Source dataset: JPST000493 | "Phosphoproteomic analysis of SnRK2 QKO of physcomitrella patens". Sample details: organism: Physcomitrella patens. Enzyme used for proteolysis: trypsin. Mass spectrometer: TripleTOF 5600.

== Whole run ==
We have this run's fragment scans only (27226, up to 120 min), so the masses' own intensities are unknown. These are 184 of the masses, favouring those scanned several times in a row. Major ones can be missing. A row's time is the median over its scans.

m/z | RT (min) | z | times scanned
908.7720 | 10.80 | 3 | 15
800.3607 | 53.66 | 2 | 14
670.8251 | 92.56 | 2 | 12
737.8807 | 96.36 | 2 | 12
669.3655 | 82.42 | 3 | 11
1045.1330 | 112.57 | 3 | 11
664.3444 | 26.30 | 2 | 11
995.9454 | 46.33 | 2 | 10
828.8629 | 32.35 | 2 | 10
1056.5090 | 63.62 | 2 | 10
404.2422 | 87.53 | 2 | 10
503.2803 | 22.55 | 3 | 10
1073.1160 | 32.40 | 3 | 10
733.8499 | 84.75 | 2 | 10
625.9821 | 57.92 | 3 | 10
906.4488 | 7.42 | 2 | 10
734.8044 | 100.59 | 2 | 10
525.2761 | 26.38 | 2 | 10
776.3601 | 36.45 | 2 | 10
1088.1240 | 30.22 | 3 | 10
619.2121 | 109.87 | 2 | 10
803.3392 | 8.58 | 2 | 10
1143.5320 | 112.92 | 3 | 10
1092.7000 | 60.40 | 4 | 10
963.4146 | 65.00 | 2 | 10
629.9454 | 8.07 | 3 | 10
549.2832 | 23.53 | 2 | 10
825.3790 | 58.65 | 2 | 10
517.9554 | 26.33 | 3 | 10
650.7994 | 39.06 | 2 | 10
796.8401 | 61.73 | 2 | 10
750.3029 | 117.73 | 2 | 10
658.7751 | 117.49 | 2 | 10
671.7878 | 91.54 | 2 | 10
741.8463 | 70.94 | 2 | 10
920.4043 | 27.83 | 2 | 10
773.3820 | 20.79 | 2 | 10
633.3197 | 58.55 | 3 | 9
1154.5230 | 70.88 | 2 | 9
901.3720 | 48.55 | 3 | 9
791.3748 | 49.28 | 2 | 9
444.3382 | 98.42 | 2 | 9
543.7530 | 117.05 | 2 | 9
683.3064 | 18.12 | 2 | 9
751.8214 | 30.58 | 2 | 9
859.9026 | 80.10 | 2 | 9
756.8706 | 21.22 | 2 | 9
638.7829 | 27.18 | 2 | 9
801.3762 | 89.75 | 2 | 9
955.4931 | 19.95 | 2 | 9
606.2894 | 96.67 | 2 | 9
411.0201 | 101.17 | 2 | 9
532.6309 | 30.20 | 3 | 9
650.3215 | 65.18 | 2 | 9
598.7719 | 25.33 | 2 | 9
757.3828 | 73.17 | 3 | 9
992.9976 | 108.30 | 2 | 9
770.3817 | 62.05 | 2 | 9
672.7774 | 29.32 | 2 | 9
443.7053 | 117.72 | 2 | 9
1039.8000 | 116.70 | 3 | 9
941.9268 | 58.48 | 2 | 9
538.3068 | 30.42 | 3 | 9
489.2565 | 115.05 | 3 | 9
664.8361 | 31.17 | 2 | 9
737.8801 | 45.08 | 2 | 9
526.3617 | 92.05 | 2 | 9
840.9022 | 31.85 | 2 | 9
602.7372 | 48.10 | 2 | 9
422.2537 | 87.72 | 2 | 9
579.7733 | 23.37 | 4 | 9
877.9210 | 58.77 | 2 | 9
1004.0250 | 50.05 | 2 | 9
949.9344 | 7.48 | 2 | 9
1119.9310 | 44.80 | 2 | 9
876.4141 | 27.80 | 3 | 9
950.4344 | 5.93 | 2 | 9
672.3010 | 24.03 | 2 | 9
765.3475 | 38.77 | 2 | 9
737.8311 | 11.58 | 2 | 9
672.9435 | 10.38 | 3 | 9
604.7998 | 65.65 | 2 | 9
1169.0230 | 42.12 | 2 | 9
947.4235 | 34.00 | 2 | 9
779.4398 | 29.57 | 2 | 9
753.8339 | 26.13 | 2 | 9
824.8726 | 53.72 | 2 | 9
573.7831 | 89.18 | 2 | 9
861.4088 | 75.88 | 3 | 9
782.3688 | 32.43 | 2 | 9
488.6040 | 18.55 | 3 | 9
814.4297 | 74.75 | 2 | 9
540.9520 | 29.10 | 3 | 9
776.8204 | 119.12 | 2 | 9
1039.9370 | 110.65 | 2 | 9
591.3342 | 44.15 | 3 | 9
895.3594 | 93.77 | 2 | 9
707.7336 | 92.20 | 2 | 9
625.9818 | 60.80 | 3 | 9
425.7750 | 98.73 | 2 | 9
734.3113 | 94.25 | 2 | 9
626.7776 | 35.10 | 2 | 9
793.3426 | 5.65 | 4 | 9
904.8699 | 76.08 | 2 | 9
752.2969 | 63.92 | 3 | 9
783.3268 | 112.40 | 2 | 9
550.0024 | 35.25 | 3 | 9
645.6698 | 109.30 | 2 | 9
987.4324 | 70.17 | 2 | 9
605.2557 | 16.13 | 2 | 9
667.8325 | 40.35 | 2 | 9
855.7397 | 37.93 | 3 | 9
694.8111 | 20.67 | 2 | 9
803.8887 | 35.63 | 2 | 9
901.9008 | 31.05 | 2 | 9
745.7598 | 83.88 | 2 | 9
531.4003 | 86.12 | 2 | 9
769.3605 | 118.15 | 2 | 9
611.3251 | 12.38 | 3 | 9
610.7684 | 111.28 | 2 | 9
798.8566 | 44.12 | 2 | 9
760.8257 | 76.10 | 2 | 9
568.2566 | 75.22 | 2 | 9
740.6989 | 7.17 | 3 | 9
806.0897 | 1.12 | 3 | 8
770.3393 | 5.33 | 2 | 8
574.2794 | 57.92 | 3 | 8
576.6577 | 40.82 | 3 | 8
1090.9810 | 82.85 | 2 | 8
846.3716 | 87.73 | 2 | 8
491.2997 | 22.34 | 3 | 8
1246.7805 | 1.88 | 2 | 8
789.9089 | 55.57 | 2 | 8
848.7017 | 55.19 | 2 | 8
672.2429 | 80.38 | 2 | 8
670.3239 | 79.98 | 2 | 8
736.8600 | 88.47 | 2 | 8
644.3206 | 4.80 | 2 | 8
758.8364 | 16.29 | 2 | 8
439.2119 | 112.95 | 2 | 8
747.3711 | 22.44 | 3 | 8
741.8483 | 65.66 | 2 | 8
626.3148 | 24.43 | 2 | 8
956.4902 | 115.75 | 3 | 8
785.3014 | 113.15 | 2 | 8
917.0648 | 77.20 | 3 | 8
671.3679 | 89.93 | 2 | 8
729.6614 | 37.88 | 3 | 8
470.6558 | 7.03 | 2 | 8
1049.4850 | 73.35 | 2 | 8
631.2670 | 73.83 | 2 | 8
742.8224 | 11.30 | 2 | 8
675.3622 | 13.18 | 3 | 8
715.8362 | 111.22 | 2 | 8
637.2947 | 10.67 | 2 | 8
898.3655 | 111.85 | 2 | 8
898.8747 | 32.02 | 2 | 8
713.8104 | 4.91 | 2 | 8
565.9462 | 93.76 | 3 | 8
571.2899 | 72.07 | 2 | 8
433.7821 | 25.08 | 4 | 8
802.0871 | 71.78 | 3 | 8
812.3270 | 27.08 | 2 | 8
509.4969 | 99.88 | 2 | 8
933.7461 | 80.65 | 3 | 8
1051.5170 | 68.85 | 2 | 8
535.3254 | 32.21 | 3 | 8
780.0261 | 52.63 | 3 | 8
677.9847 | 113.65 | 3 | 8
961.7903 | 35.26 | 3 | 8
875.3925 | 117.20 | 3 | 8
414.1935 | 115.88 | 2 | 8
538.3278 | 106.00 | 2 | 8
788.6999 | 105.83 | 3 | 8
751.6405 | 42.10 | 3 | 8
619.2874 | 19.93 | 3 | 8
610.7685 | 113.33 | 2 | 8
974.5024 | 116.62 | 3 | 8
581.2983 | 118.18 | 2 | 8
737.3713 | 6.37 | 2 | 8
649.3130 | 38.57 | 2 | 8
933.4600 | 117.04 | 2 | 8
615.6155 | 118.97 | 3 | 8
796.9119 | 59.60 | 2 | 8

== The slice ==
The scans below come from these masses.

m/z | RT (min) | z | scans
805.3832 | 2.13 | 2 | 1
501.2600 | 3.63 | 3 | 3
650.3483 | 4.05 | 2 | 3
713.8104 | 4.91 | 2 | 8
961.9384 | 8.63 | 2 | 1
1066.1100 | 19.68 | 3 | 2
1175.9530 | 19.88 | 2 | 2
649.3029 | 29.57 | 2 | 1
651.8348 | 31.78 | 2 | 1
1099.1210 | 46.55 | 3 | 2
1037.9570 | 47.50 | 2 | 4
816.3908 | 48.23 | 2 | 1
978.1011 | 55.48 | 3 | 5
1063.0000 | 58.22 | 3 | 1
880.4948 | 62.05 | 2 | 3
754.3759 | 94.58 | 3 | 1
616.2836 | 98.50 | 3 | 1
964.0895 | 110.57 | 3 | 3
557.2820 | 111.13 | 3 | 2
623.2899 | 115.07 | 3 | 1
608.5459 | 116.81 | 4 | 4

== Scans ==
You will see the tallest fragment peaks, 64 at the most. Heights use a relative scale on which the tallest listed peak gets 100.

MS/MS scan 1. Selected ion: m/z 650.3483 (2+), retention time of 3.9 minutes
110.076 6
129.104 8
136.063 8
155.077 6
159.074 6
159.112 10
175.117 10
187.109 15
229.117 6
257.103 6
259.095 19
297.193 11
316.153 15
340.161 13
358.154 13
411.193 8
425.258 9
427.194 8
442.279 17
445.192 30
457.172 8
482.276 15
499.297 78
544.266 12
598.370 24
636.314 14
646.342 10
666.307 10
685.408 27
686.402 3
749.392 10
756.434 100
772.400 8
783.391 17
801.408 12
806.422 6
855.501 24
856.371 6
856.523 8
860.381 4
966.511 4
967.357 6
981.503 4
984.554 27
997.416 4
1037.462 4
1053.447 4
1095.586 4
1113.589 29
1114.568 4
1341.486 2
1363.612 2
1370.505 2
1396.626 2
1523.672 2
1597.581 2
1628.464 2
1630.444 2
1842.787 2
Shortlist:
  SVEEVASVGPGIR | near certain
Matched peaks:
159.112 → a2
175.117 → y1
187.109 → b2
229.117 → internal VE
259.095 → internal EE
316.153 → b3
425.258 → y4-NH3
442.279 → y4
445.192 → b4
482.276 → y5-NH3
499.297 → y5
544.266 → b5
598.370 → y6
685.408 → y7
756.434 → y8
783.391 → b8-H2O
801.408 → b8
855.501 → y9
984.554 → y10
1095.586 → y11-H2O
1113.589 → y11

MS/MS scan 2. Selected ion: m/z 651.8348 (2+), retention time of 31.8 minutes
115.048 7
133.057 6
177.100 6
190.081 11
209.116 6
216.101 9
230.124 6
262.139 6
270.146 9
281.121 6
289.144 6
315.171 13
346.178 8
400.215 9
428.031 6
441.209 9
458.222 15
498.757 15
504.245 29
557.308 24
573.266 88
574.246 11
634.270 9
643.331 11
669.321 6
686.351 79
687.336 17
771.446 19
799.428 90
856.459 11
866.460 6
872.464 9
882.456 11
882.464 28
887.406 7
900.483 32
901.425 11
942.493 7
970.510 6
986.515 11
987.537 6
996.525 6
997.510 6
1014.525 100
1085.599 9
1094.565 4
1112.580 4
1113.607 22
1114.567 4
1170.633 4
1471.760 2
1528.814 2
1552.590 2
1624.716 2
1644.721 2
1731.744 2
Shortlist:
  RSVDDLITNVGGG | near certain
Matched peaks:
190.081 → y3
216.101 → internal TN
315.171 → internal TNV
400.215 → b7²⁺
441.209 → b4-NH3
498.757 → b9-H2O²⁺
504.245 → y6
557.308 → b10²⁺
573.266 → b5
643.331 → precursor-NH3²⁺
669.321 → b6-NH3
686.351 → b6
771.446 → a7
799.428 → b7
882.464 → b8-H2O
900.483 → b8
996.525 → b9-H2O
997.510 → b9-NH3
1014.525 → b9
1085.599 → a10
1113.607 → b10
1170.633 → b11

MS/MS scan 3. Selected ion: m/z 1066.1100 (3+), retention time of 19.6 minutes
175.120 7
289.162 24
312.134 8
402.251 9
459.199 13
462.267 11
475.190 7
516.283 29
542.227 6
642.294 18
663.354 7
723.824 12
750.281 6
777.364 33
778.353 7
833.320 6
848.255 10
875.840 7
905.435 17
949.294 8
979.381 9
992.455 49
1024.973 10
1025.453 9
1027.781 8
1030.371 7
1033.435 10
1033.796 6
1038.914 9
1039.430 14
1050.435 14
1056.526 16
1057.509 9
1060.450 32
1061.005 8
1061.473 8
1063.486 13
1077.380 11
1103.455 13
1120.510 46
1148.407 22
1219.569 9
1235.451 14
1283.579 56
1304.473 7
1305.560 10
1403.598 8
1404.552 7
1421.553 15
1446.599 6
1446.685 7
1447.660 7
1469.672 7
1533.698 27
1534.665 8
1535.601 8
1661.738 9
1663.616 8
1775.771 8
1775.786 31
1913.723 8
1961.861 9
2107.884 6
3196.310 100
Shortlist:
  NQS[Phospho]FSGM[Oxidation]TQASSVNQSYYGASQNM[Oxidation]GGINR | likely
  NQSFS[Phospho]GM[Oxidation]TQASSVNQSYYGASQNM[Oxidation]GGINR | long shot
Too few site-determining ions to place the modification firmly.
Matched peaks under the best match:
175.120 → y1
289.162 → y2
312.134 → b3-H3PO4
402.251 → y3
459.199 → b4-H3PO4
516.283 → y5
542.227 → internal QSYY
642.294 → y12²⁺
723.824 → y13²⁺
750.281 → b7-H3PO4
777.364 → y7
848.255 → b7
905.435 → y8
949.294 → b8
979.381 → b9-H3PO4
992.455 → y9
1024.973 → y19²⁺
1033.435 → precursor-H3PO4³⁺
1050.435 → b10-H3PO4
1060.450 → precursor-NH3³⁺
1063.486 → y10
1077.380 → b9
1120.510 → y11
1148.407 → b10
1235.451 → b11
1283.579 → y12
1304.473 → b12-H2O
1421.553 → b13
1469.672 → y14-CH4SO
1533.698 → y14
1535.601 → b14
1661.738 → y15
1663.616 → b15
1775.771 → y16
1913.723 → b17
1961.861 → y18
3196.310 → precursor

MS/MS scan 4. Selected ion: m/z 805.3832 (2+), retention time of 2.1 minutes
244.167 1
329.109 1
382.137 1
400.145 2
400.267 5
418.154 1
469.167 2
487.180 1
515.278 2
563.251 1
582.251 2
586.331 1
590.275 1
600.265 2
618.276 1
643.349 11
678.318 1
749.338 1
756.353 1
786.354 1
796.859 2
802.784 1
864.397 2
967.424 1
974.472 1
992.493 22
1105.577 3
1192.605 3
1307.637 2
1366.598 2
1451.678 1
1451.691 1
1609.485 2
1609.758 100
Shortlist:
  SAGSDSIWYGADRPK | near certain
Matched peaks:
244.167 → y2
400.145 → b5-H2O
400.267 → y3
418.154 → b5
487.180 → b6-H2O
586.331 → y5
590.275 → a7
600.265 → b7-H2O
618.276 → b7
643.349 → y6
786.354 → b8-H2O
796.859 → precursor-NH3²⁺
967.424 → b9
974.472 → y8-H2O
992.493 → y8
1105.577 → y9
1192.605 → y10
1307.637 → y11
1366.598 → b13
1451.691 → y13
1609.758 → precursor

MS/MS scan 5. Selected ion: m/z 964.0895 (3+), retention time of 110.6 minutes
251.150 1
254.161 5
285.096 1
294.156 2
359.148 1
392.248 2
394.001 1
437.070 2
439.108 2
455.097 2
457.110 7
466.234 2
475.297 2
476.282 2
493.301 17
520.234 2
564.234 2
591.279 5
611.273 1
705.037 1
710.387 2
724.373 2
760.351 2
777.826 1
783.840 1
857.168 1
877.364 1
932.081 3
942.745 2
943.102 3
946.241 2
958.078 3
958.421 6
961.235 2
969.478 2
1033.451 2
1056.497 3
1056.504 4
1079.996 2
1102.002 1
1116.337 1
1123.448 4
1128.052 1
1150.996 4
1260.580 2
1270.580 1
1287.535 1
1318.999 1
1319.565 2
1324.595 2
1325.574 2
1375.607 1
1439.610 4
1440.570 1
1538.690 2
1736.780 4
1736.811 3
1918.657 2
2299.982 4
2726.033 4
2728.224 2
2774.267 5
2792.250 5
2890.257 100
Shortlist:
  RPRT[Phospho]PPSTT[Phospho]PTVDYQSADSEHLM[Oxidation]K | toss-up
  RPRT[Phospho]PPS[Phospho]TTPTVDYQSADSEHLM[Oxidation]K | long shot
  RPRT[Phospho]PPST[Phospho]TPTVDYQSADSEHLM[Oxidation]K | long shot
Too few site-determining ions to place the modification firmly.
Matched peaks under the best match:
254.161 → b2
392.248 → b3-H2O
493.301 → b4-H3PO4
591.279 → b4
783.840 → b13²⁺
958.078 → precursor-H2O³⁺
958.421 → precursor-NH3³⁺
1033.451 → y9
1056.497 → b9-H3PO4
1260.580 → y11-CH4SO
1324.595 → y11
1375.607 → y12-CH4SO
1439.610 → y12
1538.690 → y13
1736.780 → y15
2299.982 → y20
2890.257 → precursor

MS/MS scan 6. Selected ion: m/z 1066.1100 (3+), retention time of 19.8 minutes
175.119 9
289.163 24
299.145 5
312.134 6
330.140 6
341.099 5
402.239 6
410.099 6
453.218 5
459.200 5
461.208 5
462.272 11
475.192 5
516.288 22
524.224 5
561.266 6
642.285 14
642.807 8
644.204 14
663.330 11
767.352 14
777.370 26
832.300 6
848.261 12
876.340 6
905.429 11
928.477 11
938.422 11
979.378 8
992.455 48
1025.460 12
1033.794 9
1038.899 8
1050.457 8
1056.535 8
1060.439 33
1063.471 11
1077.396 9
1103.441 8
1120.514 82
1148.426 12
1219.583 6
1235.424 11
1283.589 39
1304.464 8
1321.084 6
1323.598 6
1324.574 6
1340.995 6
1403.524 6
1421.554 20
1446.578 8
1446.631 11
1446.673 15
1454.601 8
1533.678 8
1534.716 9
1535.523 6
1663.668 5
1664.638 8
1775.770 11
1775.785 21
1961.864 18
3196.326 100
Shortlist:
  NQSFS[Phospho]GM[Oxidation]TQASSVNQSYYGASQNM[Oxidation]GGINR | likely
  NQS[Phospho]FSGM[Oxidation]TQASSVNQSYYGASQNM[Oxidation]GGINR | long shot
Too few site-determining ions to place the modification firmly.
Matched peaks under the best match:
175.119 → y1
289.163 → y2
312.134 → b3-H2O
330.140 → b3
402.239 → y3
453.218 → y8²⁺
459.200 → b4-H2O
516.288 → y5
642.285 → y12²⁺
644.204 → b5
663.330 → y6
767.352 → y14²⁺
777.370 → y7
848.261 → b7
905.429 → y8
979.378 → b9-H3PO4
992.455 → y9
1060.439 → precursor-NH3³⁺
1120.514 → y11
1148.426 → b10
1219.583 → y12-CH4SO
1235.424 → b11
1283.589 → y12
1304.464 → b12-H2O
1403.524 → b13-H2O
1421.554 → b13
1446.631 → y13
1533.678 → y14
1663.668 → b15
1775.770 → y16
1961.864 → y18
3196.326 → precursor

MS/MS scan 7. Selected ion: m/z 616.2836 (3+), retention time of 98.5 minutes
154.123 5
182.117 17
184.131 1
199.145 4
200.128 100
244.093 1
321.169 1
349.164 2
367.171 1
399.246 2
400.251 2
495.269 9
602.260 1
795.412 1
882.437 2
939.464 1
Shortlist:
  TSDQLVS[Phospho]PGSGSGVPGGHK | very likely
Matched peaks:
495.269 → y5
602.260 → y13²⁺
795.412 → y9
882.437 → y10
939.464 → y11

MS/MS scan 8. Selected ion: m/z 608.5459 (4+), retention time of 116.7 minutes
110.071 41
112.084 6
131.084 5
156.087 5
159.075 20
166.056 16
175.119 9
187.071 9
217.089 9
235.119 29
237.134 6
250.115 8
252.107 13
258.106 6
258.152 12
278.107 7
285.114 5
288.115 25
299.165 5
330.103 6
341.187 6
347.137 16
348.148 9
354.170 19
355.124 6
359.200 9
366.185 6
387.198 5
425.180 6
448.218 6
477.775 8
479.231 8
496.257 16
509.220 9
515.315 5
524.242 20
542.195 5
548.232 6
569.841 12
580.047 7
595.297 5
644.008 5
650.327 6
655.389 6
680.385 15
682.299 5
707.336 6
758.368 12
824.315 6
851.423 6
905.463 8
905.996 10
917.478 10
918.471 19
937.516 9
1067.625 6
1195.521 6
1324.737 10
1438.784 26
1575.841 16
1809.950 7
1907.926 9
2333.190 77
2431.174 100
Shortlist:
  TGEVHPHHNGEALSGILS[Phospho]PSRR | very likely
  TGEVHPHHNGEALS[Phospho]GILSPSRR | long shot
Too few site-determining ions to place the modification firmly.
Matched peaks under the best match:
110.071 → H immonium
131.084 → a2
159.075 → b2
175.119 → y1
258.106 → internal GEA
258.152 → y4²⁺
288.115 → b3
448.218 → b8²⁺
477.775 → y9-H3PO4²⁺
515.315 → y4
524.242 → b5
569.841 → y11-H3PO4²⁺
682.299 → y5
758.368 → b7
905.463 → y17-H3PO4²⁺
1067.625 → y10-H3PO4
1195.521 → b11
1324.737 → y13-H3PO4
1438.784 → y14-H3PO4
1575.841 → y15-H3PO4
1809.950 → y17-H3PO4
1907.926 → y17

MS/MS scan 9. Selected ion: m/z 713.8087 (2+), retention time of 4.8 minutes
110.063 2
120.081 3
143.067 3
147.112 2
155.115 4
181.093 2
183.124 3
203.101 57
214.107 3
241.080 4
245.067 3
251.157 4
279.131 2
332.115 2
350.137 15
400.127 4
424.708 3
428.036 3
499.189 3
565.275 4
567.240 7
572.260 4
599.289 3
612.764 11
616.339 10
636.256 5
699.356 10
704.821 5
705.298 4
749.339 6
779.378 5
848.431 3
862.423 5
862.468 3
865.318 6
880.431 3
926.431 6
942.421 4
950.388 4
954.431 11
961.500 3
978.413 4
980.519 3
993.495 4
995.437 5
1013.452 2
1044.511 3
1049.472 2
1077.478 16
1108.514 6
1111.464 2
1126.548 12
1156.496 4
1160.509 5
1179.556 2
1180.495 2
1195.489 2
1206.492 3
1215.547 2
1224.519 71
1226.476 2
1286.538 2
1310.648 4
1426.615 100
Shortlist: no confident match

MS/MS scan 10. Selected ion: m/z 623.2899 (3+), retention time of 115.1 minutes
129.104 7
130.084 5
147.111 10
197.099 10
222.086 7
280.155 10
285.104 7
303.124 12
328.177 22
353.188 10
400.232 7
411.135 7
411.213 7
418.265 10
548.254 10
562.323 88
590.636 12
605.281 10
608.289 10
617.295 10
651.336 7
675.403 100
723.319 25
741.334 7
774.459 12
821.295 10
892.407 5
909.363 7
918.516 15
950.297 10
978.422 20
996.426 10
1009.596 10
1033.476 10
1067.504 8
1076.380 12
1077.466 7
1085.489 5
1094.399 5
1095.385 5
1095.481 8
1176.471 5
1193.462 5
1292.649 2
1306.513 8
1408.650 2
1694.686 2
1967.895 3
Shortlist:
  GRNPS[Phospho]GGDEGSVLGSGTLK | near certain
Matched peaks:
129.104 → y1-H2O
130.084 → y1-NH3
147.111 → y1
328.177 → b3
418.265 → y4
548.254 → b12-H3PO4²⁺
562.323 → y6
590.636 → precursor-H3PO4³⁺
608.289 → b7-H3PO4
617.295 → precursor-H2O³⁺
675.403 → y7
723.319 → b8-H3PO4
774.459 → y8
821.295 → b8
909.363 → b10-H3PO4
918.516 → y10
996.426 → b11-H3PO4
1076.380 → b11-H2O
1094.399 → b11
1095.481 → b12-H3PO4
1193.462 → b12

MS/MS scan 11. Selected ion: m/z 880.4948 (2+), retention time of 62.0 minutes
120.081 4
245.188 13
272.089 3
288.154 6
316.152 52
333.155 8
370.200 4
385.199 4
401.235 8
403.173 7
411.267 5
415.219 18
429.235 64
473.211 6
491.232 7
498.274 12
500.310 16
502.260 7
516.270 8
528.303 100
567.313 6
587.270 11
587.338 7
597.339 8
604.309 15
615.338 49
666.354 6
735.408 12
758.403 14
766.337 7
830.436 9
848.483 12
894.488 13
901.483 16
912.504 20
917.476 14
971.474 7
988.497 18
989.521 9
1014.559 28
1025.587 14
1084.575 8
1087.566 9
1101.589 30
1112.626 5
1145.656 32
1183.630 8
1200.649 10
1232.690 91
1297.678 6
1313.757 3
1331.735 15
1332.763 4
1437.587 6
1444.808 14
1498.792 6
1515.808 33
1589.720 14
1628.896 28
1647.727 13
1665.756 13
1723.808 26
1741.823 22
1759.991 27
Shortlist:
  SDIIVSPSILSANFAIL | near certain
Matched peaks:
120.081 → F immonium
245.188 → y2
288.154 → a3
316.152 → b3
333.155 → internal ANF
429.235 → b4
500.310 → a5
528.303 → b5
587.338 → a6
615.338 → b6
735.408 → y7
848.483 → y8
894.488 → b9-H2O
912.504 → b9
1025.587 → b10
1112.626 → b11
1145.656 → y11
1232.690 → y12
1297.678 → b13
1313.757 → y13-H2O
1331.735 → y13
1498.792 → b15-NH3
1515.808 → b15
1628.896 → b16
1759.991 → precursor

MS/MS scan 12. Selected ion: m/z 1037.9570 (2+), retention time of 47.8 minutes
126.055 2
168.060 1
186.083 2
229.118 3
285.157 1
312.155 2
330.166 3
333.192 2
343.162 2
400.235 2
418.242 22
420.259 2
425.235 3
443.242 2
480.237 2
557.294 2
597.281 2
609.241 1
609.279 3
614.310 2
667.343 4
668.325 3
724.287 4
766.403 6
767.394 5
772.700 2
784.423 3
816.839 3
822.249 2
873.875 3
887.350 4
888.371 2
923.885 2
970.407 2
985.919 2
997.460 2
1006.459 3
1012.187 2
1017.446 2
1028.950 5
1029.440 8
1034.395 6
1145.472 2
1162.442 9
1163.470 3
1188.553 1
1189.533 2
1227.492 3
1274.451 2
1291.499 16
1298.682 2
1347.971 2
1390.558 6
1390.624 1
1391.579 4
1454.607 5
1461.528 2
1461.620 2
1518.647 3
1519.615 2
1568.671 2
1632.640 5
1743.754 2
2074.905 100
Shortlist:
  DLTLNGAVEQM[Oxidation]YDEM[Oxidation]ASR | near certain
Matched peaks:
229.118 → b2
285.157 → internal LNG
312.155 → b3-H2O
330.166 → b3
333.192 → y3
425.235 → b4-H2O
443.242 → b4
557.294 → b5
597.281 → b6-NH3
614.310 → b6
667.343 → b7-H2O
668.325 → b7-NH3
724.287 → y6
766.403 → b8-H2O
767.394 → b8-NH3
784.423 → b8
816.839 → y14²⁺
887.350 → y7
923.885 → y16²⁺
1028.950 → precursor-H2O²⁺
1029.440 → precursor-NH3²⁺
1034.395 → y8
1162.442 → y9
1188.553 → b11
1227.492 → y10-CH4SO
1274.451 → y10-NH3
1291.499 → y10
1390.558 → y11
1461.620 → y12
1518.647 → y13
1568.671 → y14-CH4SO
1632.640 → y14
2074.905 → precursor

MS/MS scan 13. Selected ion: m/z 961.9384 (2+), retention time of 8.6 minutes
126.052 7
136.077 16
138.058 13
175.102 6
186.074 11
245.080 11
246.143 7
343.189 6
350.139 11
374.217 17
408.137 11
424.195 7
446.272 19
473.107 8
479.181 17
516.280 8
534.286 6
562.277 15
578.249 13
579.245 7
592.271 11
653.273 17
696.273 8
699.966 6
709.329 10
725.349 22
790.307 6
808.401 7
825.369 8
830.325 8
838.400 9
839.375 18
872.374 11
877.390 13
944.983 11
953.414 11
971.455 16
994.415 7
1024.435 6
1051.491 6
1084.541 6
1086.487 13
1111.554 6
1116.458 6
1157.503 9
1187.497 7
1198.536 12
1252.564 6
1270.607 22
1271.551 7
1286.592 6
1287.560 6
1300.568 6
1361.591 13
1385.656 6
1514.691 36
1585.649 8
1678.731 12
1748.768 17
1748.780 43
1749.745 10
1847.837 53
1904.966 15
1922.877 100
Shortlist:
  GYEVLYM[Oxidation]VDAIDEYAVG | near certain
Matched peaks:
136.077 → Y immonium
246.143 → y3
350.139 → b3
408.137 → internal DEY
562.277 → b5
653.273 → y6
725.349 → b6
872.374 → b7
953.414 → precursor-NH3²⁺
971.455 → b8
1051.491 → y10
1086.487 → b9
1157.503 → b10
1198.536 → y11
1270.607 → b11
1361.591 → y12
1385.656 → b12
1514.691 → b13
1748.768 → b15
1847.837 → b16
1922.877 → precursor

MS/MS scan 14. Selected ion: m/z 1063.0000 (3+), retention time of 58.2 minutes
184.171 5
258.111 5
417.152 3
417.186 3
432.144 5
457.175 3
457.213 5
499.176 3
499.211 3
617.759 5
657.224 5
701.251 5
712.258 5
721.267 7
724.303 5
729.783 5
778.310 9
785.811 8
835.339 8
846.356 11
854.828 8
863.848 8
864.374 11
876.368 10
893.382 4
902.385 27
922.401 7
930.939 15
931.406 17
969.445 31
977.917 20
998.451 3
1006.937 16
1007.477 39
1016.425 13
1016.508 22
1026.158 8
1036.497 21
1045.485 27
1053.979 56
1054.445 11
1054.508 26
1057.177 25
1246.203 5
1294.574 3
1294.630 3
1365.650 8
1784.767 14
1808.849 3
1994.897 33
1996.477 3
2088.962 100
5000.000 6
Shortlist: no peptide assigned

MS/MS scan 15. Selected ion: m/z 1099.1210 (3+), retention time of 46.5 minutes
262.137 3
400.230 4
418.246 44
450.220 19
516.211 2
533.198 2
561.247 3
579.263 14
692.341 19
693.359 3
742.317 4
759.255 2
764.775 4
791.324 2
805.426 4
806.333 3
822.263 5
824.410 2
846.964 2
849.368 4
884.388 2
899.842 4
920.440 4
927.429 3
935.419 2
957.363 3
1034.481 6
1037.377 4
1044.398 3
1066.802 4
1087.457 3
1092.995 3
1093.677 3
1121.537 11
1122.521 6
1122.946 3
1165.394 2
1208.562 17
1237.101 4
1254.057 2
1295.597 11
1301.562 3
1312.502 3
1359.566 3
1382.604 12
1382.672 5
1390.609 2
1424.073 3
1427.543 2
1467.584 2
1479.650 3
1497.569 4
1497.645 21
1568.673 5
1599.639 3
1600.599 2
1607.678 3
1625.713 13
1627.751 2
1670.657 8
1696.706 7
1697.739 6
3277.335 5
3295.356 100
Shortlist:
  SM[Oxidation]QSTKY[Phospho]DGAFDTAAGADSSSSNDILESTDK | toss-up
  SM[Oxidation]QS[Phospho]TKYDGAFDTAAGADSSSSNDILESTDK | long shot
  S[Phospho]M[Oxidation]QSTKYDGAFDTAAGADSSSSNDILESTDK | long shot
  SM[Oxidation]QST[Phospho]KYDGAFDTAAGADSSSSNDILESTDK | long shot
Too few site-determining ions to place the modification firmly.
Matched peaks under the best match:
262.137 → y2
450.220 → y4
533.198 → b5-H2O
561.247 → y5-H2O
579.263 → y5
692.341 → y6
764.775 → b13²⁺
805.426 → y7
884.388 → y18²⁺
899.842 → b17²⁺
920.440 → y8
957.363 → b18²⁺
1034.481 → y9
1037.377 → b8
1044.398 → b20²⁺
1092.995 → y22-NH3²⁺
1121.537 → y10
1208.562 → y11
1295.597 → y12
1312.502 → b11
1382.604 → y13
1427.543 → b12
1479.650 → y14-H2O
1497.645 → y14
1568.673 → y15
1607.678 → y16-H2O
1625.713 → y16
1670.657 → b15

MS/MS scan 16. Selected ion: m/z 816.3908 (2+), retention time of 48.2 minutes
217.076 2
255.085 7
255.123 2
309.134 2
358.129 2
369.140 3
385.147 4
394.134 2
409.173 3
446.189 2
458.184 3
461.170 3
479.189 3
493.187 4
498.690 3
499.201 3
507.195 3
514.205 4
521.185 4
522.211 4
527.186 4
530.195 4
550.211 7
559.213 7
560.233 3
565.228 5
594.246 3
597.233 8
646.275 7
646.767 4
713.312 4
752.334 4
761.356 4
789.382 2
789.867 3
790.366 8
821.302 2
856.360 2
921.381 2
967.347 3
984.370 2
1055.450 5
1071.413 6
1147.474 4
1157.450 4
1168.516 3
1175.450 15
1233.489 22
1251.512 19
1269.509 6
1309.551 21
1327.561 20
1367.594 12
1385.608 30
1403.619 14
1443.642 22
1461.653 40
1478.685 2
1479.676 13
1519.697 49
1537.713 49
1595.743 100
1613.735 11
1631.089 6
Shortlist: no reliable match

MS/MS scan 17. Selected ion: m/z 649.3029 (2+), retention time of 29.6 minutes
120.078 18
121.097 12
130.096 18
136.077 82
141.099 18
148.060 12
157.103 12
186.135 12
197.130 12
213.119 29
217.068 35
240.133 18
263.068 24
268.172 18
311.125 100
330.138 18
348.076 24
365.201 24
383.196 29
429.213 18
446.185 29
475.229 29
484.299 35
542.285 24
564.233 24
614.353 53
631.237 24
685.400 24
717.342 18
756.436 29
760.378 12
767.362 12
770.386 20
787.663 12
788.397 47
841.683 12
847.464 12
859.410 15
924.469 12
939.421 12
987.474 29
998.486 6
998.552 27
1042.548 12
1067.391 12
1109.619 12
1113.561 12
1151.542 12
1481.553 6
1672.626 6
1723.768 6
Shortlist:
  LVM[Oxidation]DLEAAQYE | near certain
Matched peaks:
136.077 → Y immonium
148.060 → y1
311.125 → y2
475.229 → b4
564.233 → y5-NH3
717.342 → b6
770.386 → b7-H2O
788.397 → b7
859.410 → b8
987.474 → b9

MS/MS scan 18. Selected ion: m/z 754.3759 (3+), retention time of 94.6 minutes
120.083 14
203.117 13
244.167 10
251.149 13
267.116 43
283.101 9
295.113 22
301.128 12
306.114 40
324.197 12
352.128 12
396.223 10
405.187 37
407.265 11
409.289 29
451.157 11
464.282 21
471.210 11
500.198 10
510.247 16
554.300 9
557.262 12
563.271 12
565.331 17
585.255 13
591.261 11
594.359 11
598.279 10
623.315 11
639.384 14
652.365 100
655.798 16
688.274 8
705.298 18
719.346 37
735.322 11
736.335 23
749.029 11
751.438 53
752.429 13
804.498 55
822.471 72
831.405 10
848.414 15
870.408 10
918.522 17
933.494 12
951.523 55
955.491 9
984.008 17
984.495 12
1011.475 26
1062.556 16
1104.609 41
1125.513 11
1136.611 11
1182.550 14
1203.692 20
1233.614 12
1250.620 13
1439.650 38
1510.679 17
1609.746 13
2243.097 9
Shortlist:
  M[Oxidation]FGFVHLYNGQEAVSTGFIK | near certain
Matched peaks:
120.083 → F immonium
251.149 → internal HL
267.116 → a2
295.113 → b2
352.128 → b3
407.265 → y3
464.282 → y4
563.271 → b9²⁺
565.331 → y5
598.279 → b5
652.365 → y6
655.798 → b11²⁺
735.322 → b6
751.438 → y7
822.471 → y8
848.414 → b7
933.494 → y9-H2O
951.523 → y9
955.491 → y17²⁺
984.008 → y18²⁺
1011.475 → b8
1062.556 → y10-NH3
1125.513 → b9
1136.611 → y11
1182.550 → b10
1233.614 → y12-NH3
1250.620 → y12
1439.650 → b12
1510.679 → b13
1609.746 → b14

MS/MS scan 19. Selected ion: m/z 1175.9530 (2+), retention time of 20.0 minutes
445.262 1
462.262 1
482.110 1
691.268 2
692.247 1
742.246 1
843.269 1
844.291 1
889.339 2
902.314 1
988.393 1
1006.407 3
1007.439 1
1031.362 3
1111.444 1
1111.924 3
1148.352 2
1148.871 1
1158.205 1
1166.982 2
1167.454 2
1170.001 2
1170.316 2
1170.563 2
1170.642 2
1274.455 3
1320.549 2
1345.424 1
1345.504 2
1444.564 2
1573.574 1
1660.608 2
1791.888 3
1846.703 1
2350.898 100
Shortlist:
  GQM[Oxidation]GDSVSEVANESTTC[Glutathione]SDL | long shot
Matched peaks:
691.268 → b7
742.246 → y4
889.339 → b9-H2O
988.393 → b10-H2O
1006.407 → b10
1031.362 → y7
1167.454 → precursor-NH3²⁺
1274.455 → y9
1320.549 → b13
1345.504 → y10
1444.564 → y11
1573.574 → y12
1660.608 → y13
1846.703 → y15
2350.898 → precursor

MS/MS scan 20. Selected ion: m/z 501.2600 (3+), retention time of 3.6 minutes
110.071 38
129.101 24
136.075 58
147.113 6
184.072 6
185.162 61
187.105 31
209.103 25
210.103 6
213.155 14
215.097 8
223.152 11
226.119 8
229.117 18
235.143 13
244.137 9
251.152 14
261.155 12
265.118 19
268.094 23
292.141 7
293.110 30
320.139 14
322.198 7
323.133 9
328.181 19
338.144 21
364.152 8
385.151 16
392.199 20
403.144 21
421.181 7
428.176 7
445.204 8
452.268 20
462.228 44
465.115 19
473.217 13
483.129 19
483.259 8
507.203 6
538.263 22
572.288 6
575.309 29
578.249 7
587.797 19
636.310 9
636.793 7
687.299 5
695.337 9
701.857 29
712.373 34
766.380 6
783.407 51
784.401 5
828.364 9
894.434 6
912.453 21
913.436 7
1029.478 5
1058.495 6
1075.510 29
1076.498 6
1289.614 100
Shortlist:
  VLDVYEAHLSNNK | near certain
Matched peaks:
110.071 → H immonium
129.101 → y1-H2O
136.075 → Y immonium
147.113 → y1
185.162 → a2
209.103 → internal AH
229.117 → internal LD
251.152 → internal HL
261.155 → y2
328.181 → b3
338.144 → internal EAH
364.152 → internal YEA
392.199 → y10³⁺
445.204 → y4-NH3
462.228 → y4
538.263 → y9²⁺
575.309 → y5
587.797 → y10²⁺
636.310 → y11-H2O²⁺
636.793 → y11-NH3²⁺
695.337 → y6-NH3
701.857 → y12²⁺
712.373 → y6
766.380 → y7-NH3
783.407 → y7
894.434 → y8-H2O
912.453 → y8
1058.495 → y9-NH3
1075.510 → y9
1289.614 → y11

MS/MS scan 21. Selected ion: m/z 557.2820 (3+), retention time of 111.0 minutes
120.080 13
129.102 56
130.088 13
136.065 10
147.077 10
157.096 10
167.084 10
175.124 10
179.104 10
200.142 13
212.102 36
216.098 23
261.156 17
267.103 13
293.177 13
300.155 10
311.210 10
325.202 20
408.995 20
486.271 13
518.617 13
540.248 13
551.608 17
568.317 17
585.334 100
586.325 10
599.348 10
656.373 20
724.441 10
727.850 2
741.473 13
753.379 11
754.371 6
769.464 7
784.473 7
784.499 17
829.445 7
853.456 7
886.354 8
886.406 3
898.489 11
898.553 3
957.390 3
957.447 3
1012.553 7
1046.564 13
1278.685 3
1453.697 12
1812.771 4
Shortlist:
  NTS[Phospho]IKFDAKPNINK | very likely
Matched peaks:
120.080 → F immonium
129.102 → y1-H2O
130.088 → y1-NH3
216.098 → b2
261.156 → y2
293.177 → y5²⁺
551.608 → precursor-NH3³⁺
568.317 → y5-NH3
585.334 → y5
784.473 → y7
886.354 → b7
957.390 → b8
1046.564 → y9

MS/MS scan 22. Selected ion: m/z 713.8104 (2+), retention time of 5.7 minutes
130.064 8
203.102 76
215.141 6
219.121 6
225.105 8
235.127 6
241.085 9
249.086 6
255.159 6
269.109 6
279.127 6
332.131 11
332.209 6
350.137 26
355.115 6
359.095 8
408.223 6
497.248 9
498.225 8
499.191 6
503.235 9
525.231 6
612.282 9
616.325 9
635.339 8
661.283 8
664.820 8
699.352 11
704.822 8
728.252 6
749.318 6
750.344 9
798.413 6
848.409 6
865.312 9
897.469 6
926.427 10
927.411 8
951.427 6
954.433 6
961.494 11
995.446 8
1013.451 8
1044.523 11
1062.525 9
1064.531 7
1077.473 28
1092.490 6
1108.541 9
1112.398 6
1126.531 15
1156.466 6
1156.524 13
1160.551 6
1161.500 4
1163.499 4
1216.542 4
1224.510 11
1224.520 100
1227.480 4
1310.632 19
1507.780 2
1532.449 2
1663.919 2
Shortlist: unknown

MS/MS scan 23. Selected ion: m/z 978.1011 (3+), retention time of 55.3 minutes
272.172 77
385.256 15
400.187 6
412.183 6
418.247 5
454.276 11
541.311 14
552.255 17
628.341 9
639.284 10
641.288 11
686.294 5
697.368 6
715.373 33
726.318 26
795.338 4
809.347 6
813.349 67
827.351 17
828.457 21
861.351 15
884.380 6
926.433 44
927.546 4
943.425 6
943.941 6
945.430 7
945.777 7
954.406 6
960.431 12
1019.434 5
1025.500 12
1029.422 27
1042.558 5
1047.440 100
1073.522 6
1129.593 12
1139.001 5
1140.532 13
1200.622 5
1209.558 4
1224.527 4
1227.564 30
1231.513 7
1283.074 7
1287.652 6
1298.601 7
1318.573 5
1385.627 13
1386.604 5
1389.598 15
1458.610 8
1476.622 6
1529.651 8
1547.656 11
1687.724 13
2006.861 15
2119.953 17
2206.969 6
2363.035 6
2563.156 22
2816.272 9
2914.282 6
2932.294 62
Shortlist:
  VGAGDGPSGEGYPSSASASASDVLSSSS[Phospho]LPR | near certain
Matched peaks:
272.172 → y2
385.256 → y3
400.187 → b5
454.276 → y4-H3PO4
541.311 → y5-H3PO4
552.255 → y4
628.341 → y6-H3PO4
639.284 → y5
641.288 → b8
715.373 → y7-H3PO4
726.318 → y6
795.338 → y7-H2O
809.347 → b10-H2O
813.349 → y7
827.351 → b10
828.457 → y8-H3PO4
884.380 → b11
926.433 → y8
943.425 → y19²⁺
945.430 → precursor-H3PO4³⁺
1025.500 → y9
1029.422 → b12-H2O
1042.558 → y10-H3PO4
1047.440 → b12
1129.593 → y11-H3PO4
1140.532 → y10
1200.622 → y12-H3PO4
1209.558 → y11-H2O
1227.564 → y11
1231.513 → b14
1287.652 → y13-H3PO4
1298.601 → y12
1318.573 → b15
1385.627 → y13
1389.598 → b16
1458.610 → b17-H2O
1476.622 → b17
1529.651 → b18-H2O
1547.656 → b18
1687.724 → b20-H2O
2006.861 → b23
2119.953 → b24
2206.969 → b25
2363.035 → b27-H2O
2563.156 → b29-H3PO4
2932.294 → precursor

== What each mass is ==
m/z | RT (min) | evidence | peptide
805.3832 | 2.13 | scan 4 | SAGSDSIWYGADRPK
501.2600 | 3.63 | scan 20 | VLDVYEAHLSNNK
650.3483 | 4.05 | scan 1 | SVEEVASVGPGIR
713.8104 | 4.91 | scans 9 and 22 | unlabelled
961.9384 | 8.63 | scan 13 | GYEVLYM[Oxidation]VDAIDEYAVG
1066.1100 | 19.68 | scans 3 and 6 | NQSFS[Phospho]GM[Oxidation]TQASSVNQSYYGASQNM[Oxidation]GGINR (site uncertain)
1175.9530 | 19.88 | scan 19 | GQM[Oxidation]GDSVSEVANESTTC[Glutathione]SDL (only a guess)
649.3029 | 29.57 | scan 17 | LVM[Oxidation]DLEAAQYE
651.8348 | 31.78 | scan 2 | RSVDDLITNVGGG
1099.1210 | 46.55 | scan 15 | SM[Oxidation]QSTKY[Phospho]DGAFDTAAGADSSSSNDILESTDK (site uncertain)
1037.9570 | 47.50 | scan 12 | DLTLNGAVEQM[Oxidation]YDEM[Oxidation]ASR
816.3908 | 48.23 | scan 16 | unlabelled
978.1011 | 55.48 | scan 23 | VGAGDGPSGEGYPSSASASASDVLSSSS[Phospho]LPR
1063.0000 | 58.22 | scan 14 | unlabelled
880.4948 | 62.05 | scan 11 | SDIIVSPSILSANFAIL
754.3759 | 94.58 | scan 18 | M[Oxidation]FGFVHLYNGQEAVSTGFIK
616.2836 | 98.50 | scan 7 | TSDQLVS[Phospho]PGSGSGVPGGHK
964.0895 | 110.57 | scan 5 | RPRT[Phospho]PPSTT[Phospho]PTVDYQSADSEHLM[Oxidation]K (site uncertain)
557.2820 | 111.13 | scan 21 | NTS[Phospho]IKFDAKPNINK
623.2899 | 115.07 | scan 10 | GRNPS[Phospho]GGDEGSVLGSGTLK
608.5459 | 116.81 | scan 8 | TGEVHPHHNGEALSGILS[Phospho]PSRR (site uncertain)